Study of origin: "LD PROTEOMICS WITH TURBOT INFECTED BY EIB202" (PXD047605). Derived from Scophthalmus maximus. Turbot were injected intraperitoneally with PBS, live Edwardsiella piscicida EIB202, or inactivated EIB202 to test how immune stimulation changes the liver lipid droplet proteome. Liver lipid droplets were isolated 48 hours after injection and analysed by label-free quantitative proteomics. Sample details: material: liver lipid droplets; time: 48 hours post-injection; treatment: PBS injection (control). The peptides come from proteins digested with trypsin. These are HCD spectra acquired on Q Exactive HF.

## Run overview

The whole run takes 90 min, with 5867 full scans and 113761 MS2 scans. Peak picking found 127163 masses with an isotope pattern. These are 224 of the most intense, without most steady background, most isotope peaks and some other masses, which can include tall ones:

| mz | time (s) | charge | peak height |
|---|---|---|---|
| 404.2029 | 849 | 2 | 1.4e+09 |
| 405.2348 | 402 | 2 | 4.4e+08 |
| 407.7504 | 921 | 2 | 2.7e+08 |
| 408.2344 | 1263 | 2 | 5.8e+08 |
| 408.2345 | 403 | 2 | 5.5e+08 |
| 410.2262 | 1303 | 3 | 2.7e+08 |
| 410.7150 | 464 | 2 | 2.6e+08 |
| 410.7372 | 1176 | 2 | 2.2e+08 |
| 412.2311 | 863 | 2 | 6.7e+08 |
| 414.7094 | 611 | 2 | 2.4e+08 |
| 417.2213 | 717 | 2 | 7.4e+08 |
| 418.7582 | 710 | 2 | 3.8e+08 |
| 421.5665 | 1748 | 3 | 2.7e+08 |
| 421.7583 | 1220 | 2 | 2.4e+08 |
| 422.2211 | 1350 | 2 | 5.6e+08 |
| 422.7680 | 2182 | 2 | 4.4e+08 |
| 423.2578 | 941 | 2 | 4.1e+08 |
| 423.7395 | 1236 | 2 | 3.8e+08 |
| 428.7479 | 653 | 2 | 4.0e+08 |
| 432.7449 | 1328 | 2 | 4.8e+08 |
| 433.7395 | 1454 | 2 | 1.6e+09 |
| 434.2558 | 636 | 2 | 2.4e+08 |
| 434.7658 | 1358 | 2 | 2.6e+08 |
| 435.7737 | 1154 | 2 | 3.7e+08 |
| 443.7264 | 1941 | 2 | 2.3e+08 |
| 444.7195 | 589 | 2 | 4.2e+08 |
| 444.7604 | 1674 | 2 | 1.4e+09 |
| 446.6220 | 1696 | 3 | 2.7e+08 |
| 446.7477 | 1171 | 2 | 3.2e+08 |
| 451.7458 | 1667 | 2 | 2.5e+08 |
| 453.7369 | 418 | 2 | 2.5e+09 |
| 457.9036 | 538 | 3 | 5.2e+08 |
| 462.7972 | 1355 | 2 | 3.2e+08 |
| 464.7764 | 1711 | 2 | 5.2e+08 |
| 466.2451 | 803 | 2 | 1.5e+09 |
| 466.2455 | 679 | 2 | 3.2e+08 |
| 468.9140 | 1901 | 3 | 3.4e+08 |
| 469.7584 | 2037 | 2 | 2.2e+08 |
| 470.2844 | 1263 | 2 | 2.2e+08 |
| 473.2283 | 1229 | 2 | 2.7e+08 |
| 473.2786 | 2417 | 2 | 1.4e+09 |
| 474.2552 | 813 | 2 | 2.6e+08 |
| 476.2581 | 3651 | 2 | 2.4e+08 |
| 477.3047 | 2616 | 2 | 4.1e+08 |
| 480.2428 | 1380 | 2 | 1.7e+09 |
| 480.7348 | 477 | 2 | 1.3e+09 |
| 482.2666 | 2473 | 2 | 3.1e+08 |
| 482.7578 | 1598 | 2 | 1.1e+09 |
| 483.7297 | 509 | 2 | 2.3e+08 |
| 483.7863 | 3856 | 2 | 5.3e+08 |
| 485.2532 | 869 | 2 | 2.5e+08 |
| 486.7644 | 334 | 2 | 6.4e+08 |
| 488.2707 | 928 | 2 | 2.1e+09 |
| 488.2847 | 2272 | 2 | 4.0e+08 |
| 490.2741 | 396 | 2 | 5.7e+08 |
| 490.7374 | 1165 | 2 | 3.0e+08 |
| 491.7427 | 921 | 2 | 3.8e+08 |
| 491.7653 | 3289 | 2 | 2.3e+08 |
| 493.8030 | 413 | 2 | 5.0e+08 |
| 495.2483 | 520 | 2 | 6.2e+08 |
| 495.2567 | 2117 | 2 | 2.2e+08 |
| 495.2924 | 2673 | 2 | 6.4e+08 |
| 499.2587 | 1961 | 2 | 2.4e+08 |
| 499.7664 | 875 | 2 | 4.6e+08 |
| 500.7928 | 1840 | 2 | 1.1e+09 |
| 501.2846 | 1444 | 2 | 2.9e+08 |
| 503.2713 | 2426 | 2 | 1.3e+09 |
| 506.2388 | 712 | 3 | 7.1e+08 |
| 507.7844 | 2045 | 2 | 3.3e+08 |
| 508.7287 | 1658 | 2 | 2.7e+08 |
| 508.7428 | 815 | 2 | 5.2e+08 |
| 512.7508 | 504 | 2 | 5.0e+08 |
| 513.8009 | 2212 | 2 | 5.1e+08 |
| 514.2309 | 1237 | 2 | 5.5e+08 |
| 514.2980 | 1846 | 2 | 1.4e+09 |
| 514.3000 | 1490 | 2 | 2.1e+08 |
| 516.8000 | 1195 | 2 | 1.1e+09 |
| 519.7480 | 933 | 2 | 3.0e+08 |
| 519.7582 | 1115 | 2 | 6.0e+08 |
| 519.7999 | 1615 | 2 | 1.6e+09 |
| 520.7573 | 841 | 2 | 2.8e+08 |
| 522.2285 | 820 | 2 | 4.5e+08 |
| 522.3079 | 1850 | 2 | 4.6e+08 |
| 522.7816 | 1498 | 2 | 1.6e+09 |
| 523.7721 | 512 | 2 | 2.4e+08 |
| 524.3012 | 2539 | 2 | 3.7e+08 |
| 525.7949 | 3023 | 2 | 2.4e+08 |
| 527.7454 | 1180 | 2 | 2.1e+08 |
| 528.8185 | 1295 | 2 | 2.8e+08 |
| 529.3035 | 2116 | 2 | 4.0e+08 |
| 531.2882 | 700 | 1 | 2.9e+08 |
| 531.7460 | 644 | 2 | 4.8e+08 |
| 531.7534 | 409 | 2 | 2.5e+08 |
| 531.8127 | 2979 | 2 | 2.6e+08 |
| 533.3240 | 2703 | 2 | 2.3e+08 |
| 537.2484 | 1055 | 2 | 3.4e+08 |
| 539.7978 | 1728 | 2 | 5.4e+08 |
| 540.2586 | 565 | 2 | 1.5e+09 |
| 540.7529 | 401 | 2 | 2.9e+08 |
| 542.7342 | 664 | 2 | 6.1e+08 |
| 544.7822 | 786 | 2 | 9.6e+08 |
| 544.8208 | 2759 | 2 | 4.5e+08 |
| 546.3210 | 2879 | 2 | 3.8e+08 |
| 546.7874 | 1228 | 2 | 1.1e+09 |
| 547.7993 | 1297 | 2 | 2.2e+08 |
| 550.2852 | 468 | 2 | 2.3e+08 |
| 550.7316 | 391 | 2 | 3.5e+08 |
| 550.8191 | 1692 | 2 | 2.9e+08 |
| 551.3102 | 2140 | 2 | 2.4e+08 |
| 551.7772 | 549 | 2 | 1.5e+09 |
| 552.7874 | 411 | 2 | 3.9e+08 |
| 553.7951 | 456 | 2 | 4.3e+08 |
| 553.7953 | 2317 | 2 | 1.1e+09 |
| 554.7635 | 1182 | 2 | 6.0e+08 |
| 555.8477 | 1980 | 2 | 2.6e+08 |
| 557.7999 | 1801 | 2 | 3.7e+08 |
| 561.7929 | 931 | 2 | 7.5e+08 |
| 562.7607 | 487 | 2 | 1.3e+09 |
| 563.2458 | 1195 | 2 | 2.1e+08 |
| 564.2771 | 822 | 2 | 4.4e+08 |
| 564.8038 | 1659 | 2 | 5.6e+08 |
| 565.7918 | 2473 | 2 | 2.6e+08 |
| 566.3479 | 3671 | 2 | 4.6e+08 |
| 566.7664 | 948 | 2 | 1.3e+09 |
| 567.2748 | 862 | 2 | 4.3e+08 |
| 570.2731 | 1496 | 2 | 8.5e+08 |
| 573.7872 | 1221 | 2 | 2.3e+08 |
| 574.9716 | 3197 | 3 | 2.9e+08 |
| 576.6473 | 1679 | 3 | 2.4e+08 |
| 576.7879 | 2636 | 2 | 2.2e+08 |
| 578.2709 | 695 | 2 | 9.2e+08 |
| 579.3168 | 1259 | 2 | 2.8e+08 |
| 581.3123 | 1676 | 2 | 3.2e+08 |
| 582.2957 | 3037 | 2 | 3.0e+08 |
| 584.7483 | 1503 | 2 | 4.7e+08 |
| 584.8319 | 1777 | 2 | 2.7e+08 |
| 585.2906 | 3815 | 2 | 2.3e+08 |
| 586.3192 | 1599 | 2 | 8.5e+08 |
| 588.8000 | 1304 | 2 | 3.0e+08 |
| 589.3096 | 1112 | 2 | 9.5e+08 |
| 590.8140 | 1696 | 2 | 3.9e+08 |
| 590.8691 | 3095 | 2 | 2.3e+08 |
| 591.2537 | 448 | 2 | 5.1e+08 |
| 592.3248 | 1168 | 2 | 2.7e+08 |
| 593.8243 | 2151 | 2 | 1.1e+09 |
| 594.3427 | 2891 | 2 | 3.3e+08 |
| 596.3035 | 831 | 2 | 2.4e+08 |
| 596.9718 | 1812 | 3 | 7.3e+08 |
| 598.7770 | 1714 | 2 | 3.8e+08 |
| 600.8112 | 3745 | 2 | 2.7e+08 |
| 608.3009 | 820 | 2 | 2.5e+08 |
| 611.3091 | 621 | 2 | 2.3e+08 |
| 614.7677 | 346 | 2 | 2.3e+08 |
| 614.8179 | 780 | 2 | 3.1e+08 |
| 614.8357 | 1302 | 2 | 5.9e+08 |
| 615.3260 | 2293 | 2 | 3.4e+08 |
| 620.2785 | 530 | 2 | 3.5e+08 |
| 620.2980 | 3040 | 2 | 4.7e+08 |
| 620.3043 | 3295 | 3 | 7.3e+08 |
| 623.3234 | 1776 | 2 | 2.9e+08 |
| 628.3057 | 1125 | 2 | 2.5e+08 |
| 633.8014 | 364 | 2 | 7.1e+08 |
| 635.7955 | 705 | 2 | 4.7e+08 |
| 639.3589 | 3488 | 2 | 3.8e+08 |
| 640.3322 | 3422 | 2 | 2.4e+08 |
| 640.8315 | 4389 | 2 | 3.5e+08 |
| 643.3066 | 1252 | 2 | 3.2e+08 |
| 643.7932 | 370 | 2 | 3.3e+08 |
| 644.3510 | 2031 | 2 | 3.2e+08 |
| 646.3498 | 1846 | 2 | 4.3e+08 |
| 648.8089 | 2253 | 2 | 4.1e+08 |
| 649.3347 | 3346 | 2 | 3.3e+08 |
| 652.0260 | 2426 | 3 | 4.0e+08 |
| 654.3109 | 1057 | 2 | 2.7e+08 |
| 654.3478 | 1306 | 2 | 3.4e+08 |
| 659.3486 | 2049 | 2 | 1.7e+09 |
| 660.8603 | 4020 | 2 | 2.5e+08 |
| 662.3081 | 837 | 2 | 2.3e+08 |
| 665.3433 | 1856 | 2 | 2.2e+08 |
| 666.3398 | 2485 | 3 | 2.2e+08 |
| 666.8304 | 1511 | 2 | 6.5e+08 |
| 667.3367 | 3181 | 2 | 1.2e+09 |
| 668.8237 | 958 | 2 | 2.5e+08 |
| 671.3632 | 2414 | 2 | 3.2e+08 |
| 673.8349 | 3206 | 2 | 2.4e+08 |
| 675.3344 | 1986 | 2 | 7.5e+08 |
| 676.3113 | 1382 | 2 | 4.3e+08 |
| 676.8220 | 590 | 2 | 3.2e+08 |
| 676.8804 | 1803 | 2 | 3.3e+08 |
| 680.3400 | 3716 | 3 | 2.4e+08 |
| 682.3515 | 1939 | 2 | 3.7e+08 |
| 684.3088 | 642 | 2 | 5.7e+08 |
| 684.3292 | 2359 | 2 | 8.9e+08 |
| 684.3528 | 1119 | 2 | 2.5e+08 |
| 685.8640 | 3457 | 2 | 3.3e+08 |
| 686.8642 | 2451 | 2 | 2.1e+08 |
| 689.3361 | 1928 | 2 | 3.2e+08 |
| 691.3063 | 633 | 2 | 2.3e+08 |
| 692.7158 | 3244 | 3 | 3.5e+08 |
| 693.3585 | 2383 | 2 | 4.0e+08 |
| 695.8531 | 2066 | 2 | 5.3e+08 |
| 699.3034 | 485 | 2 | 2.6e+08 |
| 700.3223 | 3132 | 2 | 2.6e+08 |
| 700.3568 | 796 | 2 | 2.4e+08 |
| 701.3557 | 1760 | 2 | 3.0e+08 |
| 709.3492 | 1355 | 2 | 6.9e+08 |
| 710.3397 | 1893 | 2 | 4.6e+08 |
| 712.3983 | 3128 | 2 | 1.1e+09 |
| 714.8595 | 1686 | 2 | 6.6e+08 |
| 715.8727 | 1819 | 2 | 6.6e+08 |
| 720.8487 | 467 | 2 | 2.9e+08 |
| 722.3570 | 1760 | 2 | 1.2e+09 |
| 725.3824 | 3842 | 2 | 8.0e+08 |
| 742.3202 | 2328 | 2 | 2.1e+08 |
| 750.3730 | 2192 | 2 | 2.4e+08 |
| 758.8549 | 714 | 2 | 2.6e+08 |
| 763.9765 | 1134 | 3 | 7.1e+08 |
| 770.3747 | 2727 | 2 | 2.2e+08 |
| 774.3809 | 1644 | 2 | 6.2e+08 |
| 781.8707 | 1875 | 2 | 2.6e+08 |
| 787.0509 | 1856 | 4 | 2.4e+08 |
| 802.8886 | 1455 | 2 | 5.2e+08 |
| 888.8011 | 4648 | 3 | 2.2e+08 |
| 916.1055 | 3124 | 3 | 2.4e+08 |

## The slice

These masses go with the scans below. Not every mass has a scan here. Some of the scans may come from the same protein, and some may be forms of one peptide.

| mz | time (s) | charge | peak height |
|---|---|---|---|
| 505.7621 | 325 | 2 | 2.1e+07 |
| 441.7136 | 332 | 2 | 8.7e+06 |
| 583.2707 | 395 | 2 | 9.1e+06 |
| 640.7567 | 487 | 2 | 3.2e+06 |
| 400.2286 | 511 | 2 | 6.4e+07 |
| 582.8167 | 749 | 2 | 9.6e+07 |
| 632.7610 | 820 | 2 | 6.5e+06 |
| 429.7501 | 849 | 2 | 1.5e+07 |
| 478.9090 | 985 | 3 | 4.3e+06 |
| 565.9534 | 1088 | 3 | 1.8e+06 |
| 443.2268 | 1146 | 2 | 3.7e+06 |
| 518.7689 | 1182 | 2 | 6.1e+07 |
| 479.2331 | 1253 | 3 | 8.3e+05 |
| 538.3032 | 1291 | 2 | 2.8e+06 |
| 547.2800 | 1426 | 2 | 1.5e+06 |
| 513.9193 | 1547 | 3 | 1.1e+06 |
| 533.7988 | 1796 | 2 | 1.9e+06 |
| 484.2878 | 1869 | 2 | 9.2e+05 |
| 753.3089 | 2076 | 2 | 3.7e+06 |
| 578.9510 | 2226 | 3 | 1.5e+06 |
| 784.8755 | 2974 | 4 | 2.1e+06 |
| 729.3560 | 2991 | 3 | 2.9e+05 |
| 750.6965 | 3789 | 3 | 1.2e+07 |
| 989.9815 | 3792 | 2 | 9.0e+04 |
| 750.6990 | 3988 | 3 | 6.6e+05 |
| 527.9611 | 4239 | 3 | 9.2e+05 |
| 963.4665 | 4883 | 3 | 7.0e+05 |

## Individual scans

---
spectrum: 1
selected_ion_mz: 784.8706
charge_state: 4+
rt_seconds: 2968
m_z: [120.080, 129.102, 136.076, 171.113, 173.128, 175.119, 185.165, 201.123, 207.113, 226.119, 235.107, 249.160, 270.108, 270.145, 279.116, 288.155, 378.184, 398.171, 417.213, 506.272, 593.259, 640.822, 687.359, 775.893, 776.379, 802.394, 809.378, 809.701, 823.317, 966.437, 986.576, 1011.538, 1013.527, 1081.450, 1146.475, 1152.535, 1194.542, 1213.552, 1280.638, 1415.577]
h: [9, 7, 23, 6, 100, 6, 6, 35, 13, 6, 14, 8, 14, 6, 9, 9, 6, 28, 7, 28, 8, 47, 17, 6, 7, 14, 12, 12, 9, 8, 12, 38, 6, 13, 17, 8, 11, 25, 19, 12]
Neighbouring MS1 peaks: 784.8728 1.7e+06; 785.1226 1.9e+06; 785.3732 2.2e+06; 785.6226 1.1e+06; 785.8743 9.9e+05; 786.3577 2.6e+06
Peptide call: TVSFYIPEEHQDSPPEPGDPQVFVEHR (90%)
Matched peaks:
immonium F: 120.08
immonium Y: 136.08
a2: 173.13
y1: 175.12
b2: 201.12
internal SF-CO: 207.11
internal PQ: 226.12
internal SF: 235.11
internal PGD: 270.11
b3-H2O: 270.15
b3: 288.16
internal SFY: 398.17
b4-H2O: 417.21
y8 2+: 506.27
internal PPEPGD: 593.26
y11 2+: 640.82
y5: 687.36
y14 2+: 802.39
y21 3+: 809.38
y8: 1011.54
y21 2+: 1213.55
y11: 1280.64

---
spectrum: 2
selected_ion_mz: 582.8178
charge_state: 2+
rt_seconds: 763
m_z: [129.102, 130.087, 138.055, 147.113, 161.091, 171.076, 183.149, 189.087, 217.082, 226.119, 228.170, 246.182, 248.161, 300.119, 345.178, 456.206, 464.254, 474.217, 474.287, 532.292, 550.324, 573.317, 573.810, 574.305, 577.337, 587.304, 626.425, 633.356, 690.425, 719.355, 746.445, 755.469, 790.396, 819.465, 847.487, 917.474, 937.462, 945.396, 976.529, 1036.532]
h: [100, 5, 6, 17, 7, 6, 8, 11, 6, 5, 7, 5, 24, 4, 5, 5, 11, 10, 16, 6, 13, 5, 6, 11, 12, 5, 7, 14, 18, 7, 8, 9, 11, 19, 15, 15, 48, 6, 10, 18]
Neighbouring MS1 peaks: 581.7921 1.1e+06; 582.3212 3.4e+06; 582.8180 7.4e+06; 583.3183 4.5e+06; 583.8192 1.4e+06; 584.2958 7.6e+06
Peptide call: KVFANLEDTK (99%)
Matched peaks:
y1-H2O: 129.10
y1-NH3: 130.09
y1: 147.11
b2: 228.17
y2: 248.16
y3-H2O: 345.18
y4-H2O: 474.22
precursor-H2O 2+: 573.81
precursor-NH3 2+: 574.31
y5-H2O: 587.30
y6: 719.36
y7: 790.40
b8: 917.47
y8: 937.46
y9: 1036.53
Likely interfering peptide: TDKELIAM(ox)VK, 2+, precursor 582.32. Ions: b2 217.08, y2 246.18, y4 464.25, y5 577.34, y6 690.43, y7 819.47

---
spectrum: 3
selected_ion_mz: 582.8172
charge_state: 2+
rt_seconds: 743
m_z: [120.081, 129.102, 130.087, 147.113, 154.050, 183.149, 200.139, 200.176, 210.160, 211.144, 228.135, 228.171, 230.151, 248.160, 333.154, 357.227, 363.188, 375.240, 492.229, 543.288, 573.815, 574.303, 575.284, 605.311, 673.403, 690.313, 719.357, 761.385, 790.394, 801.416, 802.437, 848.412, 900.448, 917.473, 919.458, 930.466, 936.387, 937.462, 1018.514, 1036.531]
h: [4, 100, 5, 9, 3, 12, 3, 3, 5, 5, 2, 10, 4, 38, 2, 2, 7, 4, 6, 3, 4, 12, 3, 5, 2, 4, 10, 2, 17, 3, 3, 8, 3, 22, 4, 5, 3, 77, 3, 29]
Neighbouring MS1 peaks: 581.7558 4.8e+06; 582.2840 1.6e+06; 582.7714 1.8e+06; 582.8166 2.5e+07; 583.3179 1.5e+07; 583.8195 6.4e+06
Same precursor as scan 2 and at about the same time. Shared peaks include that scan's b2, b8, y1, y2, y6, y7, y8 and y9.
Peptide call: KVFANLEDTK (99%)
Matched peaks:
immonium F: 120.08
y1-H2O: 129.10
y1-NH3: 130.09
y1: 147.11
internal NL-CO: 200.14
a2: 200.18
b2-H2O: 210.16
b2-NH3: 211.14
internal NL: 228.14
b2: 228.17
y2-H2O: 230.15
y2: 248.16
internal FAN: 333.15
b3-H2O: 357.23
y3: 363.19
b3: 375.24
y4: 492.23
b5-NH3: 543.29
precursor-H2O 2+: 573.82
precursor-NH3 2+: 574.30
y5: 605.31
b6: 673.40
y6: 719.36
y7: 790.39
b8-NH3: 900.45
b8: 917.47
y8-H2O: 919.46
y8: 937.46
b9: 1018.51
y9: 1036.53

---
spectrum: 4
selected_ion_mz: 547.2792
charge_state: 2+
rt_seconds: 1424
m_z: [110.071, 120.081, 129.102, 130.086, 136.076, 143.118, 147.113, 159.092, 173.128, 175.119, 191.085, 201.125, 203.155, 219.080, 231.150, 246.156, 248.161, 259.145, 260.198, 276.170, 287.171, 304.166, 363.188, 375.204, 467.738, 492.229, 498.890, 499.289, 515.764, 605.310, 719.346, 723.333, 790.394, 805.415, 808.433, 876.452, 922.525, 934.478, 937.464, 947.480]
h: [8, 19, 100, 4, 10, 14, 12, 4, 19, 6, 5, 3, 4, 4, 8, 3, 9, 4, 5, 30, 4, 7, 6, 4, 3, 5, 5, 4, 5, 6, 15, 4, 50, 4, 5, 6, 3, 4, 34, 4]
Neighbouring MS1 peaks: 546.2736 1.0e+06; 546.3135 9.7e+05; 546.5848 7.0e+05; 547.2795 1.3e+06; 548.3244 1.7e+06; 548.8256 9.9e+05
Peptide call: GVFANLEDTK (99%)
Matched peaks:
immonium F: 120.08
a2: 129.10
y1-NH3: 130.09
y1: 147.11
y2: 248.16
a3: 276.17
b3: 304.17
y3: 363.19
b4: 375.20
y4: 492.23
y5: 605.31
y7: 790.39
y8: 937.46

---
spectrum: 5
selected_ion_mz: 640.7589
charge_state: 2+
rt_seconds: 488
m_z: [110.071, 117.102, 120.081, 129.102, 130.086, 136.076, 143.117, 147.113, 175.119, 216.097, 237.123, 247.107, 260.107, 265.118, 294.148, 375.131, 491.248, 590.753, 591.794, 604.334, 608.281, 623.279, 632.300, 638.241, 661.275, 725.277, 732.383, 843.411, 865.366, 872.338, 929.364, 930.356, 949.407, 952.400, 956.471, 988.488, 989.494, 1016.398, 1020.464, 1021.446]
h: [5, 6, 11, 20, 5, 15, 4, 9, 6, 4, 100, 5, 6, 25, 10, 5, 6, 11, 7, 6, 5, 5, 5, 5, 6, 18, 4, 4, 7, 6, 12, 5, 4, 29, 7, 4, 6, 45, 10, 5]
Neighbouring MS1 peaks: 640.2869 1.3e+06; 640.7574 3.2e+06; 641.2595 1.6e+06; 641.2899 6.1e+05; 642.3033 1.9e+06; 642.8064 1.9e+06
Peptide call: TYSGFSNDDM(ox)K (99%)
Matched peaks:
immonium F: 120.08
y1-H2O: 129.10
y1-NH3: 130.09
immonium Y: 136.08
y1: 147.11
a2: 237.12
b2-H2O: 247.11
b2: 265.12
y2: 294.15
y5: 638.24
y6-CH4SO: 661.28
y6: 725.28
y8-CH4SO: 865.37
b8: 872.34
y8: 929.36
y9-CH4SO: 952.40
y9: 1016.40

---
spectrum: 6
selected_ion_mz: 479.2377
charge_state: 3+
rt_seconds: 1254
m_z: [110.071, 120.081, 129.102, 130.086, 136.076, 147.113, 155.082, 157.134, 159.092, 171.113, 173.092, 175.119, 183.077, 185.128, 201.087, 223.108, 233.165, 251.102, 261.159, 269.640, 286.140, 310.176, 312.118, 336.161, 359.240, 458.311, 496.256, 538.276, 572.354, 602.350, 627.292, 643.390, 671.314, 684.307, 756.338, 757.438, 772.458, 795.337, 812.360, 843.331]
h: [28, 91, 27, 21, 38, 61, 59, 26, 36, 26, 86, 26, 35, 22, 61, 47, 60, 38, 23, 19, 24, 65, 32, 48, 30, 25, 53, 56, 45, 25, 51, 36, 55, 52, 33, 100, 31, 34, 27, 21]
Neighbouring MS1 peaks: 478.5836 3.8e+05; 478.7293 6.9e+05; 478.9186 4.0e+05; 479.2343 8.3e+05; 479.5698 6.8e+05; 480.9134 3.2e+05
Peptide call: LFSYIQGNNHN(deam)K (75%) or LFSYIQGN(deam)NHNK (5%) or LFSYIQGNN(deam)HNK (5%)
Matched peaks, taking the likeliest candidate:
immonium H: 110.07
immonium F: 120.08
y1-H2O: 129.10
y1-NH3: 130.09
immonium Y: 136.08
y1: 147.11
a2: 233.17
b2: 261.16
y5: 627.29
y6: 684.31
y7-NH3: 795.34
y7: 812.36

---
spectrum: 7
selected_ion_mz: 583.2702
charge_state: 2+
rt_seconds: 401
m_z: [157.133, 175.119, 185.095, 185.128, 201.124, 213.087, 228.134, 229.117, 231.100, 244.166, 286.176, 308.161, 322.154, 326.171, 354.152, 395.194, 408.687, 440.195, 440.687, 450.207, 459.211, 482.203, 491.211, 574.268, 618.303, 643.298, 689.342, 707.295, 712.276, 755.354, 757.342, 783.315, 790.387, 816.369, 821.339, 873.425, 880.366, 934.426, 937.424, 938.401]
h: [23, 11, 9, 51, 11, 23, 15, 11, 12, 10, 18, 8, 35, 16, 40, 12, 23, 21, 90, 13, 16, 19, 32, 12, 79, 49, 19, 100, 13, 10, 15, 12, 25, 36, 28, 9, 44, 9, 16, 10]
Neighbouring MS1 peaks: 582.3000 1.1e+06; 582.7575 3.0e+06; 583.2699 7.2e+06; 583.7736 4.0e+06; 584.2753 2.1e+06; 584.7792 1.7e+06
Peptide call: VEM(ox)TAPVSC(cam)R (99%)
Matched peaks:
y1: 175.12
a2: 201.12
b2: 229.12
precursor-H2O 2+: 574.27
y5: 618.30
y6: 689.34
y7: 790.39
y8-CH4SO: 873.43
y8: 937.42

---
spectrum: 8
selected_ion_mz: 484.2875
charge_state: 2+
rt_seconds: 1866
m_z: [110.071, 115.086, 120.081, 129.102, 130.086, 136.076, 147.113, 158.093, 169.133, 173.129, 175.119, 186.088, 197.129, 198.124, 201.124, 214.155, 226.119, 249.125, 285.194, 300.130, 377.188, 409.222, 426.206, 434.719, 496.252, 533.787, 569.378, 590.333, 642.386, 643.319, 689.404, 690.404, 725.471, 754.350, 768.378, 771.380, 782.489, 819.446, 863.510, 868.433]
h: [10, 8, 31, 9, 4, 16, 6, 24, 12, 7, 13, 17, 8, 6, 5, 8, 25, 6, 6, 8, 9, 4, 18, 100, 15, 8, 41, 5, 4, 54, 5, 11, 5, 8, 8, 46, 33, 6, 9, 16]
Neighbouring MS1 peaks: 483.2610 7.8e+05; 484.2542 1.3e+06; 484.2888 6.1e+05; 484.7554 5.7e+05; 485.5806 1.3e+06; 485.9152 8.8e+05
Peptide call: NAGGVPALLR (99%)
Matched peaks:
a2: 158.09
y1: 175.12
b2: 186.09
y5 2+: 285.19
b4: 300.13
b6: 496.25
y5: 569.38
y7: 725.47
y8: 782.49
Likely interfering peptide: VPQFSFSR, 2+, precursor 484.25. Ions: b2 197.13, y3 409.22, y5 643.32, y6 771.38, y7 868.43

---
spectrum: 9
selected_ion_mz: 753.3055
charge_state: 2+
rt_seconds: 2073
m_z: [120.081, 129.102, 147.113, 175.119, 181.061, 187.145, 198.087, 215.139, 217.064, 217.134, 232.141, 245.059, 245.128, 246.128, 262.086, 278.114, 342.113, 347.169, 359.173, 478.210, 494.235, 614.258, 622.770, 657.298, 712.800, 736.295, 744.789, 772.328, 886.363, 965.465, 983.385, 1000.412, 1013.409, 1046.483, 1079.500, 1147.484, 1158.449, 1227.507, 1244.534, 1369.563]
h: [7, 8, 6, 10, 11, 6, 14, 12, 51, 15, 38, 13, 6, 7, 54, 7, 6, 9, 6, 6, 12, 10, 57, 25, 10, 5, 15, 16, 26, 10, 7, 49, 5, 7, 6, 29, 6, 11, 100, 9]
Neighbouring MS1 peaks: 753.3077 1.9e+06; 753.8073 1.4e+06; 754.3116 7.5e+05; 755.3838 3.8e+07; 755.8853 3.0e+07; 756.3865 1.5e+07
Peptide call: unassigned

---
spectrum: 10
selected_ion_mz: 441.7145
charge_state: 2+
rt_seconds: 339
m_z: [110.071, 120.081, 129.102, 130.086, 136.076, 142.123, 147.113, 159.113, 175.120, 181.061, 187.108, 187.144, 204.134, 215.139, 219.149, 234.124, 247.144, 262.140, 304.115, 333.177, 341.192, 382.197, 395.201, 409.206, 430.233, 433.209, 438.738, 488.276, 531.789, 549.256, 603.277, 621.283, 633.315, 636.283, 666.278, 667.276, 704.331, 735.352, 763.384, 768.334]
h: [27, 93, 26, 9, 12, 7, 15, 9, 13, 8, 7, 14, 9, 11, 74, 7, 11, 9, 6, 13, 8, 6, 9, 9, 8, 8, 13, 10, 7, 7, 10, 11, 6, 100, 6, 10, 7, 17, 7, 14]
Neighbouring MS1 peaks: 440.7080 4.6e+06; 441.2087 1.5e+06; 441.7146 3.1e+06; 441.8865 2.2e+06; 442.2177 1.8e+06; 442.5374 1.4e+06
Peptide call: FVSSEADK (99%)
Matched peaks:
immonium F: 120.08
y1-H2O: 129.10
y1-NH3: 130.09
y1: 147.11
internal VS-CO: 159.11
internal VS: 187.11
a2: 219.15
b2: 247.14
y2: 262.14
internal SSE: 304.12
y3: 333.18
y5: 549.26
b6-H2O: 603.28
b6: 621.28
y6: 636.28
y7: 735.35

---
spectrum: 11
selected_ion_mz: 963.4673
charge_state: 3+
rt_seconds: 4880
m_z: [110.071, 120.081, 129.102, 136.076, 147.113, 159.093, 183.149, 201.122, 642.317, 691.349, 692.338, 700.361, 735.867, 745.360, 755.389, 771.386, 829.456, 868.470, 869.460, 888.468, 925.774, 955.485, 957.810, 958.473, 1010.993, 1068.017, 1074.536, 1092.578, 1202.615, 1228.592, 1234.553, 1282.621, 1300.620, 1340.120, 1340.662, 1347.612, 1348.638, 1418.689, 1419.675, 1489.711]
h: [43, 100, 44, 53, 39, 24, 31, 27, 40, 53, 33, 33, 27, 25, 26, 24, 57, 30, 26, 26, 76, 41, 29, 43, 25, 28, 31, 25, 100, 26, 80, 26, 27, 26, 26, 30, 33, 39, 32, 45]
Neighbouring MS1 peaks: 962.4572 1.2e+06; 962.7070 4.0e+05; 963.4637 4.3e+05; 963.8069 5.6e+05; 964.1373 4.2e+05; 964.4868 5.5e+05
Peptide call: LPGGDTTLLSDETVAAIC(cam)C(cam)TLHEVTSK (90%)
Matched peaks:
immonium H: 110.07
y1-H2O: 129.10
y1: 147.11
y3-H2O 2+: 159.09
a2: 183.15
b7: 642.32
y6: 700.36
y13 2+: 745.36
b8: 755.39
b9: 868.47
y26 3+: 925.77
precursor-NH3 3+: 957.81
y9: 1074.54
y10: 1234.55
y23 2+: 1282.62
b13: 1300.62
y12: 1418.69
y13: 1489.71

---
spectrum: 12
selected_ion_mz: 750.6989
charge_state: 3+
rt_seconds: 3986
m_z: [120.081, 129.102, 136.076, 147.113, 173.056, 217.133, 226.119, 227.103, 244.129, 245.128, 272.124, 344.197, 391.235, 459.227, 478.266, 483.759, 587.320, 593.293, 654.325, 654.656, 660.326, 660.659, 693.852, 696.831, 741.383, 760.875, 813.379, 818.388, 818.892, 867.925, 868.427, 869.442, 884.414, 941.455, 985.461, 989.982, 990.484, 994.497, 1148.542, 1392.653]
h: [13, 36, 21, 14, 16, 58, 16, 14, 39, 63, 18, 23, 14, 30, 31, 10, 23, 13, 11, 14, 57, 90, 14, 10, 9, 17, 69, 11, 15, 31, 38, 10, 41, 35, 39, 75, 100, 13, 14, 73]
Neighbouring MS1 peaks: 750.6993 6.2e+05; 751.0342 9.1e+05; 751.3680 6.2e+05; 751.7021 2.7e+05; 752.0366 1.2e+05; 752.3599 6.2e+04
Peptide call: DGVPFVDKPFYTAGYDSPFK (99%)
Matched peaks:
immonium F: 120.08
y1-H2O: 129.10
immonium Y: 136.08
y1: 147.11
b2: 173.06
internal PF-CO: 217.13
a3: 244.13
internal PF: 245.13
b3: 272.12
internal VPF: 344.20
y3: 391.24
internal PFVD: 459.23
y4: 478.27
internal PFVDK: 587.32
y5: 593.29
y17 3+: 660.33
y17 3+ iso1: 660.66
y12 2+: 696.83
y13 2+: 760.88
y7: 813.38
y14 2+: 818.39
y14 2+ iso1: 818.89
y15 2+: 867.93
y15 2+ iso1: 868.43
y8: 884.41
y16 2+: 941.46
y9: 985.46
y17 2+: 989.98
y17 2+ iso1: 990.48
y12: 1392.65

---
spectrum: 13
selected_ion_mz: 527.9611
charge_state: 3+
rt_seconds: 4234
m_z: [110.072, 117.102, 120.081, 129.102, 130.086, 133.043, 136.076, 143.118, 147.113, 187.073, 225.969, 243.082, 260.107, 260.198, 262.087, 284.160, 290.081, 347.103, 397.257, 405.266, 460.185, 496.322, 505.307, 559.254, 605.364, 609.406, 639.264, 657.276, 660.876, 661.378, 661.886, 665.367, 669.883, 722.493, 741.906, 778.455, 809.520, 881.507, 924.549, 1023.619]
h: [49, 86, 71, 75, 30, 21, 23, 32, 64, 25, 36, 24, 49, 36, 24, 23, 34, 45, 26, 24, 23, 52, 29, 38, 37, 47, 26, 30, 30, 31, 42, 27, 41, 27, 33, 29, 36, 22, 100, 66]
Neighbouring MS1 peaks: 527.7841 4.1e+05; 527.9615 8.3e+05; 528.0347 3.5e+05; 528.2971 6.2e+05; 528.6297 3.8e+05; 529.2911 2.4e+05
Peptide call: VC(cam)EGLVDSLLHVIK (99%)
Matched peaks:
immonium H: 110.07
y1-H2O: 129.10
y1-NH3: 130.09
immonium C(cam): 133.04
y1: 147.11
internal EG: 187.07
b2: 260.11
y2: 260.20
internal C(cam)E-CO: 262.09
internal C(cam)E: 290.08
internal C(cam)EG: 347.10
y7 2+: 405.27
internal C(cam)EGL: 460.19
y4: 496.32
b5: 559.25
y5: 609.41
y12 2+: 661.89
y6: 722.49
y13 2+: 741.91
y7: 809.52
y8: 924.55
y9: 1023.62

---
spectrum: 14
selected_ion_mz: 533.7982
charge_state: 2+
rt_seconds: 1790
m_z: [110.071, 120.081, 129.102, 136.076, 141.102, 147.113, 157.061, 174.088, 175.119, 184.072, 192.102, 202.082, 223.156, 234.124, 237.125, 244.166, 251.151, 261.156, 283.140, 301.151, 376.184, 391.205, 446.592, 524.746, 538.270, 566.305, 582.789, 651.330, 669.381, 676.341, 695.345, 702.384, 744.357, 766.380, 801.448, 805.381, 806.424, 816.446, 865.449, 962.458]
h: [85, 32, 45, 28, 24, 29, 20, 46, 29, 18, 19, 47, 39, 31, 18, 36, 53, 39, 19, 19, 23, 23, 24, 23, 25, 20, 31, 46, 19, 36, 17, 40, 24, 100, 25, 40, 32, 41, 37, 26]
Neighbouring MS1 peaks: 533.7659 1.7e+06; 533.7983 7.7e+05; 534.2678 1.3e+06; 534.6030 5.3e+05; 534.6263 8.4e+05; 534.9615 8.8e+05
Peptide call: HLVDLLDNK (99%)
Matched peaks:
immonium H: 110.07
y1-H2O: 129.10
y1: 147.11
a2: 223.16
b2: 251.15
y2: 261.16
y3: 376.18
y7: 816.45
Likely interfering peptide: NSVDLFM(ox)PK, 2+, precursor 533.77. Ions: b2 202.08, y2 244.17, b3 301.15, y4 538.27, y6 766.38, y7 865.45

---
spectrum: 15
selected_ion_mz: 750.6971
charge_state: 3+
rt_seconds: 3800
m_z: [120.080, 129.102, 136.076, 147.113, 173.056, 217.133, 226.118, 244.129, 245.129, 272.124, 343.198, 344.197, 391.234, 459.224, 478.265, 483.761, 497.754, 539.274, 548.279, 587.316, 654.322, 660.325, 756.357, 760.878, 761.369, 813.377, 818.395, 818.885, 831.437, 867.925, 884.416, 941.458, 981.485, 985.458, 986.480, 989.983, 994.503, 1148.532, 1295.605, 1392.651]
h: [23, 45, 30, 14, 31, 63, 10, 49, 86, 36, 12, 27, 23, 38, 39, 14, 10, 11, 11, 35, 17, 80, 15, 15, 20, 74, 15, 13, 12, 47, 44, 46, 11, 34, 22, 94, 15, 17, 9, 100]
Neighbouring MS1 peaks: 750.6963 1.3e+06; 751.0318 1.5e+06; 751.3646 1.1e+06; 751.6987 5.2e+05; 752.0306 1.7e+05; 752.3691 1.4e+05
The same precursor as scan 12, but 3 min earlier. The peaks in common include that scan's y9, y12, y13 2+, y14 2+, y15 2+, y16 2+, y17 2+ and y17 3+.
Peptide call: DGVPFVDKPFYTAGYDSPFK (99%)
Matched peaks:
immonium F: 120.08
y1-H2O: 129.10
immonium Y: 136.08
y1: 147.11
b2: 173.06
internal PF-CO: 217.13
a3: 244.13
internal PF: 245.13
b3: 272.12
internal VDK: 343.20
internal VPF: 344.20
y3: 391.23
internal PFVD: 459.22
y4: 478.27
internal PFVDK: 587.32
y17 3+: 660.33
y6: 756.36
y13 2+: 760.88
y7: 813.38
y14 2+: 818.40
y15 2+: 867.93
y8: 884.42
y16 2+: 941.46
y9: 985.46
y17 2+: 989.98
y10: 1148.53
y11: 1295.61
y12: 1392.65

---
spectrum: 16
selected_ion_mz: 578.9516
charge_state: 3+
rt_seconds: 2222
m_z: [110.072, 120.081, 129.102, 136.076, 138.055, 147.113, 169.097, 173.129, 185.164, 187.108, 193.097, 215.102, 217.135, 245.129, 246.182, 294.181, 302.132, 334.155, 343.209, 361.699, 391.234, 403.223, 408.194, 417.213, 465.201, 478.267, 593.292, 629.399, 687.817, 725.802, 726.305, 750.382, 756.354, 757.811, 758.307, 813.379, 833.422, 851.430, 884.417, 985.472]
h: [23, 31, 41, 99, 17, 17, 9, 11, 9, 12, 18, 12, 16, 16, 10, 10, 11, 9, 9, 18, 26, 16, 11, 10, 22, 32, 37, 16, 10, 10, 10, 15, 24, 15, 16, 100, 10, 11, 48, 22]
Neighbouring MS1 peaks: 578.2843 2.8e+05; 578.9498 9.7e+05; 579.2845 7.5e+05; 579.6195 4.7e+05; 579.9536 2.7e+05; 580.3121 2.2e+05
Compared with scan 15, the neutral mass is about 515.24 Da lighter. The peaks in common include that scan's y1, y3, y4, y6, y7, y8 and y9.
Peptide call: VDKPFYTAGYDSPFK (99%)
Matched peaks:
immonium F: 120.08
y1-H2O: 129.10
immonium Y: 136.08
y1: 147.11
a2: 187.11
b2: 215.10
internal PF-CO: 217.14
internal PF: 245.13
y2: 294.18
y3: 391.23
internal PFY: 408.19
b7-H2O 2+: 417.21
y4: 478.27
y5: 593.29
y12-H2O 2+: 687.82
b6: 750.38
y6: 756.35
y7: 813.38
b7-H2O: 833.42
b7: 851.43
y8: 884.42
y9: 985.47

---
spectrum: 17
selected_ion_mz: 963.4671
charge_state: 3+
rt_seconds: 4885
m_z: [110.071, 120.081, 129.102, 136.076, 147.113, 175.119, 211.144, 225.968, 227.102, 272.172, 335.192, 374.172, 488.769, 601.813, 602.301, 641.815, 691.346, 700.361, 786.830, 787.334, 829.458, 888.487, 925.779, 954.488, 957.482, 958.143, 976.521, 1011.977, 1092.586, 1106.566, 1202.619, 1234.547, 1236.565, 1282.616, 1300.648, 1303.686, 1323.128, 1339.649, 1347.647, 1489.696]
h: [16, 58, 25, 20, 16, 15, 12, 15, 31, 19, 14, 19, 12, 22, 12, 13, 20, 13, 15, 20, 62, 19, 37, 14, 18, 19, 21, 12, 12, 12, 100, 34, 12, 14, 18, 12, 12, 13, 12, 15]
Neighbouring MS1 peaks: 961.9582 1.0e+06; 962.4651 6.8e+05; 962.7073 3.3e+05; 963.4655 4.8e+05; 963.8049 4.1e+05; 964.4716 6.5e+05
The same precursor as scan 11 and at about the same time. The peaks in common include that scan's b13, y1, y6, y10, y13, y23 2+ and y26 3+.
Peptide call: LPGGDTTLLSDETVAAIC(cam)C(cam)TLHEVTSK (90%)
Matched peaks:
immonium H: 110.07
y1-H2O: 129.10
y1: 147.11
b2: 211.14
y3: 335.19
y6: 700.36
y26 3+: 925.78
precursor-H2O 3+: 957.48
y10: 1234.55
y23 2+: 1282.62
b13: 1300.65
y25 2+: 1339.65
y11: 1347.65
y13: 1489.70

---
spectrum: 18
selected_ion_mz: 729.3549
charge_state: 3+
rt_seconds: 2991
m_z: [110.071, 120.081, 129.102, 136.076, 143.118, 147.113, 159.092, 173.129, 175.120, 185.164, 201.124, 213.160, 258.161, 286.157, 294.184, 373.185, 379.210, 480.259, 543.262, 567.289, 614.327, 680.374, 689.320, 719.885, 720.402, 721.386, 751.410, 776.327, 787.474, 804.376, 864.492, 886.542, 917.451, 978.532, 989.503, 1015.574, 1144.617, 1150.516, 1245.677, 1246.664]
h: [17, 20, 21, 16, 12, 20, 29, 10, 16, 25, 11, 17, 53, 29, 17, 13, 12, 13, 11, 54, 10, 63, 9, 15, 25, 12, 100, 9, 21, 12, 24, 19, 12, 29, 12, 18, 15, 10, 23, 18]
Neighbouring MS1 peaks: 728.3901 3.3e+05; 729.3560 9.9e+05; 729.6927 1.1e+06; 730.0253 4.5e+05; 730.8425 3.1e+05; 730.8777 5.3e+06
Peptide call: WVSTSVSGM(ox)EQNLALSTGFR (99%)
Matched peaks:
immonium F: 120.08
immonium W: 159.09
internal LS-CO: 173.13
y1: 175.12
internal LS: 201.12
a2: 258.16
b2: 286.16
b3: 373.19
y3: 379.21
y4: 480.26
b5-H2O: 543.26
y5: 567.29
y6: 680.37
y7: 751.41
b8: 804.38
y8: 864.49
y9: 978.53

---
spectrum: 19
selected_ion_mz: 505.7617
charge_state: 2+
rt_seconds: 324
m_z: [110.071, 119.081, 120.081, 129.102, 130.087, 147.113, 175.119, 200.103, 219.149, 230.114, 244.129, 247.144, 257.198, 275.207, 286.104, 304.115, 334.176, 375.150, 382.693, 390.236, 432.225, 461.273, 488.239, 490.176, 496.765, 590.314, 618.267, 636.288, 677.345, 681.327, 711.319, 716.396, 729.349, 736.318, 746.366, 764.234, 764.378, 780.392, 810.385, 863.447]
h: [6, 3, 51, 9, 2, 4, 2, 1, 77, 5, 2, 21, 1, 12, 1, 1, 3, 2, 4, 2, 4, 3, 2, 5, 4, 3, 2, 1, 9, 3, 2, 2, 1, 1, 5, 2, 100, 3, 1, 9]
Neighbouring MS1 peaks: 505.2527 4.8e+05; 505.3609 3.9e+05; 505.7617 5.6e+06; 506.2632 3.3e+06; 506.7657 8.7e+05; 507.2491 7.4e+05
Relative to scan 10, the neutral mass is about 128.09 Da heavier. Recurring here: scan 10's b2 and y1. Moved by the same mass: that scan's y2 to 390.24 (y3 here), y3 to 461.27 (y4 here), y5 to 677.35 (y6 here), y6 to 764.38 (y7 here), y7 to 863.45 (y8 here).
Peptide call: FVSSEADKK (99%)
Matched peaks:
immonium F: 120.08
y1-H2O: 129.10
y1-NH3: 130.09
y1: 147.11
a2: 219.15
internal DK: 244.13
b2: 247.14
y2-H2O: 257.20
y2: 275.21
internal SSE-H2O: 286.10
internal SSE: 304.12
b3: 334.18
internal SSEA: 375.15
y7 2+: 382.69
y3: 390.24
y8 2+: 432.23
y4: 461.27
y5: 590.31
y6: 677.35
b7: 736.32
y7-H2O: 746.37
y7: 764.38
y8: 863.45

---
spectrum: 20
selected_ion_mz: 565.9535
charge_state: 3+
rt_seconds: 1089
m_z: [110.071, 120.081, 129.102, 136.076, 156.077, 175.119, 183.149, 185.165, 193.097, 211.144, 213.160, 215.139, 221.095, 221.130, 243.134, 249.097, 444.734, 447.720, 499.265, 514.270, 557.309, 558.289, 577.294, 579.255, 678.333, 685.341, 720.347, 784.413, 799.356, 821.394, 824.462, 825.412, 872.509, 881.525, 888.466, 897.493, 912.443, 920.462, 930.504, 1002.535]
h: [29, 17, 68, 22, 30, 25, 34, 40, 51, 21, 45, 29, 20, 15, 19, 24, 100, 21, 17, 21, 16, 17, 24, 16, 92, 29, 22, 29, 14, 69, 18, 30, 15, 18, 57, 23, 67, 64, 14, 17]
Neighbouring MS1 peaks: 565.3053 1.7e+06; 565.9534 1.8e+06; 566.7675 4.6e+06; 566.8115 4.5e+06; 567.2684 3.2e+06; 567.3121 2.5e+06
Peptide call: RNEVWVLKEEEQH (90%)
Matched peaks:
immonium H: 110.07
y1: 156.08
y7-H2O 2+: 447.72
b4: 499.27
b5: 685.34
b6: 784.41
y6: 799.36
b7: 897.49
y7: 912.44

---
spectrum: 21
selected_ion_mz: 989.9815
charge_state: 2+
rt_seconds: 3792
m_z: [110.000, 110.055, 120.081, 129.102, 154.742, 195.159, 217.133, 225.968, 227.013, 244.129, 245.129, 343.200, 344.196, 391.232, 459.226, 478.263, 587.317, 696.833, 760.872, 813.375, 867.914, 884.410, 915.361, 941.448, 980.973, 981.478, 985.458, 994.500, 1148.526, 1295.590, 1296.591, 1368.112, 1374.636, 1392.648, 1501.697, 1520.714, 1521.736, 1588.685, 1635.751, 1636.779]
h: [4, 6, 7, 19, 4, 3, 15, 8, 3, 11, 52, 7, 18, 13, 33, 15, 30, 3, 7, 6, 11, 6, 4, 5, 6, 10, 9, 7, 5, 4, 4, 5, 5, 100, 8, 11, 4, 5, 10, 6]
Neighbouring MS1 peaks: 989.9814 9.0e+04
Compared with scan 16, this peptide measures about 244.12 Da heavier. Recurring here: that scan's y3, y4, y7, y8 and y9. Shifted by that mass: that scan's b2 to 459.23 (b4 here), b6 to 994.50 (b8 here).
Peptide call: PFVDKPFYTAGYDSPFK (99%)
Matched peaks:
immonium F: 120.08
y1-H2O: 129.10
a2: 217.13
internal DK: 244.13
b2: 245.13
b3: 344.20
y3: 391.23
b4: 459.23
y4: 478.26
b5: 587.32
y12 2+: 696.83
y13 2+: 760.87
y7: 813.38
y15 2+: 867.91
y8: 884.41
y16 2+: 941.45
precursor-H2O 2+: 980.97
precursor-NH3 2+: 981.48
y9: 985.46
b8: 994.50
y10: 1148.53
y11: 1295.59
y11 iso1: 1296.59
y12-H2O: 1374.64
y12: 1392.65
b13: 1501.70
y14: 1635.75

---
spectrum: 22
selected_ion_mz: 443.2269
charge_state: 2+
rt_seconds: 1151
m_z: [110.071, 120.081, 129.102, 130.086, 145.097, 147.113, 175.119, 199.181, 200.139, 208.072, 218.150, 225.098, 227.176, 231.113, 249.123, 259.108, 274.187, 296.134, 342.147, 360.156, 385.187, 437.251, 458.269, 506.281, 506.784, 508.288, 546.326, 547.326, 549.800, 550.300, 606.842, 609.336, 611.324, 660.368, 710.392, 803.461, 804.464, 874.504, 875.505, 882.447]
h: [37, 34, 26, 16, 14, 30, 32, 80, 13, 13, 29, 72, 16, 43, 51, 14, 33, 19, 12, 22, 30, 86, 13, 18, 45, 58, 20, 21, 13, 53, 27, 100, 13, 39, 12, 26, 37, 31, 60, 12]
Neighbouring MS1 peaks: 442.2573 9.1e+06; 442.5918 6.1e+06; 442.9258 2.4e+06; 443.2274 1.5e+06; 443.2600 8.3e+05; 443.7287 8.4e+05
Peptide call: EFTAYVR (99%)
Matched peaks:
immonium F: 120.08
y1: 175.12
a2: 249.12
b2-H2O: 259.11
y2: 274.19
b3-H2O: 360.16
y3: 437.25
y4: 508.29
y5: 609.34

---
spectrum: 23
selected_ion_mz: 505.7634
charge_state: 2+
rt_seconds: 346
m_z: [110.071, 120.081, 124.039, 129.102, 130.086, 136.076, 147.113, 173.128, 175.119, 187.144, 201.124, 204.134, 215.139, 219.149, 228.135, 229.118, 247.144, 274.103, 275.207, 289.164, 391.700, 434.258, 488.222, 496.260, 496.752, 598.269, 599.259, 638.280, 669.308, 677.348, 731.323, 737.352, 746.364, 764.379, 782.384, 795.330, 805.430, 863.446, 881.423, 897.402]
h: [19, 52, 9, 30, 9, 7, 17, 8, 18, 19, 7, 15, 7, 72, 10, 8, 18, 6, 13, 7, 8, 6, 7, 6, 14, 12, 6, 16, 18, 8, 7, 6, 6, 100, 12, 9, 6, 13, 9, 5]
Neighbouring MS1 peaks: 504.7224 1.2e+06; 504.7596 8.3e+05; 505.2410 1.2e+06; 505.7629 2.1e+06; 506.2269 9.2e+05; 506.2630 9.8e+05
The same precursor as scan 19 and at about the same time. The peaks in common include that scan's b2, y1, y2, y6, y7 and y8.
Peptide call: FVSSEADKK (99%)
Matched peaks:
immonium F: 120.08
y1-H2O: 129.10
y1-NH3: 130.09
y1: 147.11
a2: 219.15
b2: 247.14
y2: 275.21
precursor-H2O 2+: 496.75
y6: 677.35
y7-H2O: 746.36
y7: 764.38
y8: 863.45

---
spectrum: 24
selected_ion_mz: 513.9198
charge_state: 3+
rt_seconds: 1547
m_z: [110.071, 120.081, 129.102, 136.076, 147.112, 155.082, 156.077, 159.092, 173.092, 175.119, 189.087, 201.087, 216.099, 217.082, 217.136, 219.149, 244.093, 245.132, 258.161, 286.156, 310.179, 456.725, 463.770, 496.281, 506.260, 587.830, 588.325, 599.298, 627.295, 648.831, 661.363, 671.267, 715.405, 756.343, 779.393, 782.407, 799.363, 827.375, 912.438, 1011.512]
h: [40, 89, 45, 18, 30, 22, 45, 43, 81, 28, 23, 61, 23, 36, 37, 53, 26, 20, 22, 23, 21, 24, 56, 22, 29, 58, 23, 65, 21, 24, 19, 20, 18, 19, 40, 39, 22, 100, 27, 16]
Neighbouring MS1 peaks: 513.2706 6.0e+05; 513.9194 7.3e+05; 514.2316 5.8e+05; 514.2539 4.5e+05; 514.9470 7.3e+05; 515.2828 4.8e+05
Against scan 20, the neutral mass is about 156.10 Da lighter. Recurring here: that scan's y1, y6 and y7.
Peptide call: NEVWVLKEEEQH (99%)
Matched peaks:
immonium H: 110.07
y1: 156.08
immonium W: 159.09
a2: 216.10
b2: 244.09
y7 2+: 456.73
y8 2+: 506.26
y9 2+: 599.30
y10 2+: 648.83
y5: 671.27
y6: 799.36
y7: 912.44
y8: 1011.51

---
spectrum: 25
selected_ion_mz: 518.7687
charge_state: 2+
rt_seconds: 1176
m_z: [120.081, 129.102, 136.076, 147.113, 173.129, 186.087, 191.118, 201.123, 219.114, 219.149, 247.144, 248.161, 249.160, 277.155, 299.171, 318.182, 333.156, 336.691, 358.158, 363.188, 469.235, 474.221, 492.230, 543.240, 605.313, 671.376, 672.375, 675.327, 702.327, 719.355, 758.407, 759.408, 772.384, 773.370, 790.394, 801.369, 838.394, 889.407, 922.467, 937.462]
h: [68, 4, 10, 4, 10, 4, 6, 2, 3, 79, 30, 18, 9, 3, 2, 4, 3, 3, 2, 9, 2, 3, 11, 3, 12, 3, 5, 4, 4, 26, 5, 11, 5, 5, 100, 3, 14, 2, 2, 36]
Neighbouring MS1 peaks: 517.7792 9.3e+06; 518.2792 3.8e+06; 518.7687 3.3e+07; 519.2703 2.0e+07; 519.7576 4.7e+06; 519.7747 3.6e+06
Relative to scan 4, this peptide measures about 57.02 Da lighter. Recurring here: scan 4's y1, y2, y3, y4, y5, y7 and y8. Moved by the same mass: scan 4's b3 to 247.14 (b2 here), b4 to 318.18 (b3 here).
Peptide call: VFANLEDTK (99%)
Matched peaks:
immonium F: 120.08
y1-H2O: 129.10
y1: 147.11
internal AN: 186.09
internal FA-CO: 191.12
internal FA: 219.11
a2: 219.15
b2: 247.14
y2: 248.16
internal ANL: 299.17
b3: 318.18
internal FAN: 333.16
internal LED: 358.16
y3: 363.19
y8 2+: 469.24
y4-H2O: 474.22
y4: 492.23
y5: 605.31
y6-NH3: 702.33
y6: 719.36
y7-H2O: 772.38
y7-NH3: 773.37
y7: 790.39
y8: 937.46

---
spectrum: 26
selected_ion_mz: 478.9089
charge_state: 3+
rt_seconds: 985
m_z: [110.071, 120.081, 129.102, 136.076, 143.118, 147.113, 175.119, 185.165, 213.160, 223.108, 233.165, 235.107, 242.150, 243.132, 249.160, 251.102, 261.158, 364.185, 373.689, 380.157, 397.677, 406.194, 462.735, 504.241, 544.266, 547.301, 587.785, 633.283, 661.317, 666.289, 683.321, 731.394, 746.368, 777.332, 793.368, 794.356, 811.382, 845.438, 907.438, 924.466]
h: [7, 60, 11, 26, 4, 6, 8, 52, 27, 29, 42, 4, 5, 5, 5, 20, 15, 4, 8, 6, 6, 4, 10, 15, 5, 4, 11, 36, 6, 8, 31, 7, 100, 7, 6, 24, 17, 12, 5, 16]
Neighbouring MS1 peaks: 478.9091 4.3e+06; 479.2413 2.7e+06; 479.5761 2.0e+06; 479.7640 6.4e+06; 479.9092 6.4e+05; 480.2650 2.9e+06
Peptide call: LFSYIQGNNHNK (99%)
Matched peaks:
immonium H: 110.07
immonium F: 120.08
y1-H2O: 129.10
immonium Y: 136.08
y1: 147.11
internal SY-CO: 223.11
a2: 233.17
internal FS: 235.11
internal IQ: 242.15
internal SY: 251.10
b2: 261.16
internal SYI: 364.19
y7-NH3 2+: 397.68
y7 2+: 406.19
y8 2+: 462.74
y9 2+: 544.27
b10 2+: 587.79
y11 2+: 661.32
y6-NH3: 666.29
y6: 683.32
y7-NH3: 794.36
y7: 811.38
y8-NH3: 907.44
y8: 924.47

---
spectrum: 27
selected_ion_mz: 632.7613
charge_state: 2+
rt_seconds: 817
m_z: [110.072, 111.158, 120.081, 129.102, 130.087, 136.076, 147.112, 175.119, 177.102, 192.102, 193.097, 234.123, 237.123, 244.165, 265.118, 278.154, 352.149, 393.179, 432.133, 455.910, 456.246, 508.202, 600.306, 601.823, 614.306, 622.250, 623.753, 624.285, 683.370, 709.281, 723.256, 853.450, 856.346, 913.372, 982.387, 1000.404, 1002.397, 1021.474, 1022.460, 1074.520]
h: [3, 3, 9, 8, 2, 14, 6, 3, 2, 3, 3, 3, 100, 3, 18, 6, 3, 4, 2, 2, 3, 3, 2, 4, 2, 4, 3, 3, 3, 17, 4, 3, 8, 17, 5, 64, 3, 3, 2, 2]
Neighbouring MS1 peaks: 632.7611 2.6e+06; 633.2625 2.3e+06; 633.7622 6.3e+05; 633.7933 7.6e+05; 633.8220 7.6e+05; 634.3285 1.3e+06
Against scan 5, this peptide measures about 16.00 Da lighter. Shared peaks include scan 5's b2 and y1. Moved by the same mass: that scan's y2 to 278.15, y5 to 622.25, y6 to 709.28, y8 to 913.37, y9 to 1000.40.
Peptide call: TYSGFSNDDMK (99%)
Matched peaks:
immonium F: 120.08
y1-H2O: 129.10
y1-NH3: 130.09
immonium Y: 136.08
y1: 147.11
a2: 237.12
b2: 265.12
y2: 278.15
b3: 352.15
y3: 393.18
internal SNDD: 432.13
y4: 508.20
y5: 622.25
precursor-H2O 2+: 623.75
y6: 709.28
y7: 856.35
y8: 913.37
y9-H2O: 982.39
y9: 1000.40

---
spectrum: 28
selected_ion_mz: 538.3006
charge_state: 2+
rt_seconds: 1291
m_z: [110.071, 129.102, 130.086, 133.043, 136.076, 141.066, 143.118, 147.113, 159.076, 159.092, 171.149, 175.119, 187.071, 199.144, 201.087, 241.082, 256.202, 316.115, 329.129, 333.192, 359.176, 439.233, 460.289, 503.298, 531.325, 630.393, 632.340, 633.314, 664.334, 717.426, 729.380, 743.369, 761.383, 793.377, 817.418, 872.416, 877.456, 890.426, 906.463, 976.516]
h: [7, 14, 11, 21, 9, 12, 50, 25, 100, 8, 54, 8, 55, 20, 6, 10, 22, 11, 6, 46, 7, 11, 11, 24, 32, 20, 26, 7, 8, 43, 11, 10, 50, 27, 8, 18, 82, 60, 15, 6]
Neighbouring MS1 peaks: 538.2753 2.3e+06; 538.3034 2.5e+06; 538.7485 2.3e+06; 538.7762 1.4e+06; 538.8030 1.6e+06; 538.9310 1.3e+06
Peptide call: VVC(cam)SVATALR (99%)
Matched peaks:
immonium C(cam): 133.04
a2: 171.15
y1: 175.12
b2: 199.14
b3: 359.18
y8 2+: 439.23
y4: 460.29
y5: 531.33
y6: 630.39
y7: 717.43
y8: 877.46
y9: 976.52
Likely interfering peptide: DAEEEGIWK, 2+, precursor 538.75. Ions: y1 147.11, b2 187.07, b3 316.12, y2 333.19, y4 503.30, y5 632.34, y6 761.38, y7 890.43

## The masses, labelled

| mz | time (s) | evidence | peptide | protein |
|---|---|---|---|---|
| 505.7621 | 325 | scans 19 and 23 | FVSSEADKK | Microsomal glutathione S-transferase 1 (A0A6A4T7X9) |
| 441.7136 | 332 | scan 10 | FVSSEADK | Microsomal glutathione S-transferase 1 (A0A6A4T7X9) |
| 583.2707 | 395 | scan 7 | VEM(ox)TAPVSC(cam)R | hebp2 |
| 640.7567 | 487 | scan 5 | TYSGFSNDDM(ox)K | hebp2 |
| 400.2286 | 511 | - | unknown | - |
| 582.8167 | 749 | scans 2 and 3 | KVFANLEDTK | a variant or close relative of Microsomal glutathione S-transferase 1 (A0A6A4T7X9) |
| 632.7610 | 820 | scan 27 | TYSGFSNDDMK | hebp2 |
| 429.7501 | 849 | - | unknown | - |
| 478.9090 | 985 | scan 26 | LFSYIQGNNHNK | hebp2 |
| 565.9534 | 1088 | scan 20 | RNEVWVLKEEEQH | hebp2 |
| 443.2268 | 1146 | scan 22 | EFTAYVR | hebp2 |
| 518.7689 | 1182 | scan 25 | VFANLEDTK | Microsomal glutathione S-transferase 1 (A0A6A4T7X9) |
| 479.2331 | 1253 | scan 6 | LFSYIQGNNHN(deam)K (site uncertain) | hebp2 |
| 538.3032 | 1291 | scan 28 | VVC(cam)SVATALR | PKP4 |
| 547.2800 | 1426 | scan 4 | GVFANLEDTK | Microsomal glutathione S-transferase 1 (A0A6A4T7X9) |
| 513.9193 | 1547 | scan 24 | NEVWVLKEEEQH | hebp2 |
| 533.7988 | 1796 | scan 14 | HLVDLLDNK | PKP4 |
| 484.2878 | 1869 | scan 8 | NAGGVPALLR | PKP4 |
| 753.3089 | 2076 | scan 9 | unknown | - |
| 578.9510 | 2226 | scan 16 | VDKPFYTAGYDSPFK | hebp2 |
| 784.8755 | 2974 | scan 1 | TVSFYIPEEHQDSPPEPGDPQVFVEHR | hebp2 |
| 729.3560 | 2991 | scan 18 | WVSTSVSGM(ox)EQNLALSTGFR | hebp2 |
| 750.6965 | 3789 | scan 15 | DGVPFVDKPFYTAGYDSPFK | hebp2 |
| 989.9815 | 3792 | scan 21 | PFVDKPFYTAGYDSPFK | hebp2 |
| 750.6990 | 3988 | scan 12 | DGVPFVDKPFYTAGYDSPFK | hebp2 |
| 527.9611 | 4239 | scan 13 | VC(cam)EGLVDSLLHVIK | PKP4 |
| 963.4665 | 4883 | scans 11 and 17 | LPGGDTTLLSDETVAAIC(cam)C(cam)TLHEVTSK | PKP4 |

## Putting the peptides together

- Scans 1, 5, 6, 7, 12, 15, 16, 18, 20, 21, 22, 24, 26 and 27: 11 peptides of Heme binding protein 2 (hebp2, A0A8D3BK09). These scans cover residues 41-60, 62-73, 76-85, 99-125, 127-144, 158-177 and 182-194 of its 194 residues.
- Scans 2, 3, 4, 10, 19, 23 and 25: 5 peptides of Microsomal glutathione S-transferase 1 (F2P81_009655, A0A6A4T7X9) or of its close relatives.
- Scans 8, 11, 13, 14, 17 and 28: 5 peptides of Plakophilin 4 (PKP4, A0A8D3BZA2). These scans cover residues 571-579, 609-618, 710-723, 885-894 and 918-944 of its 1205 residues.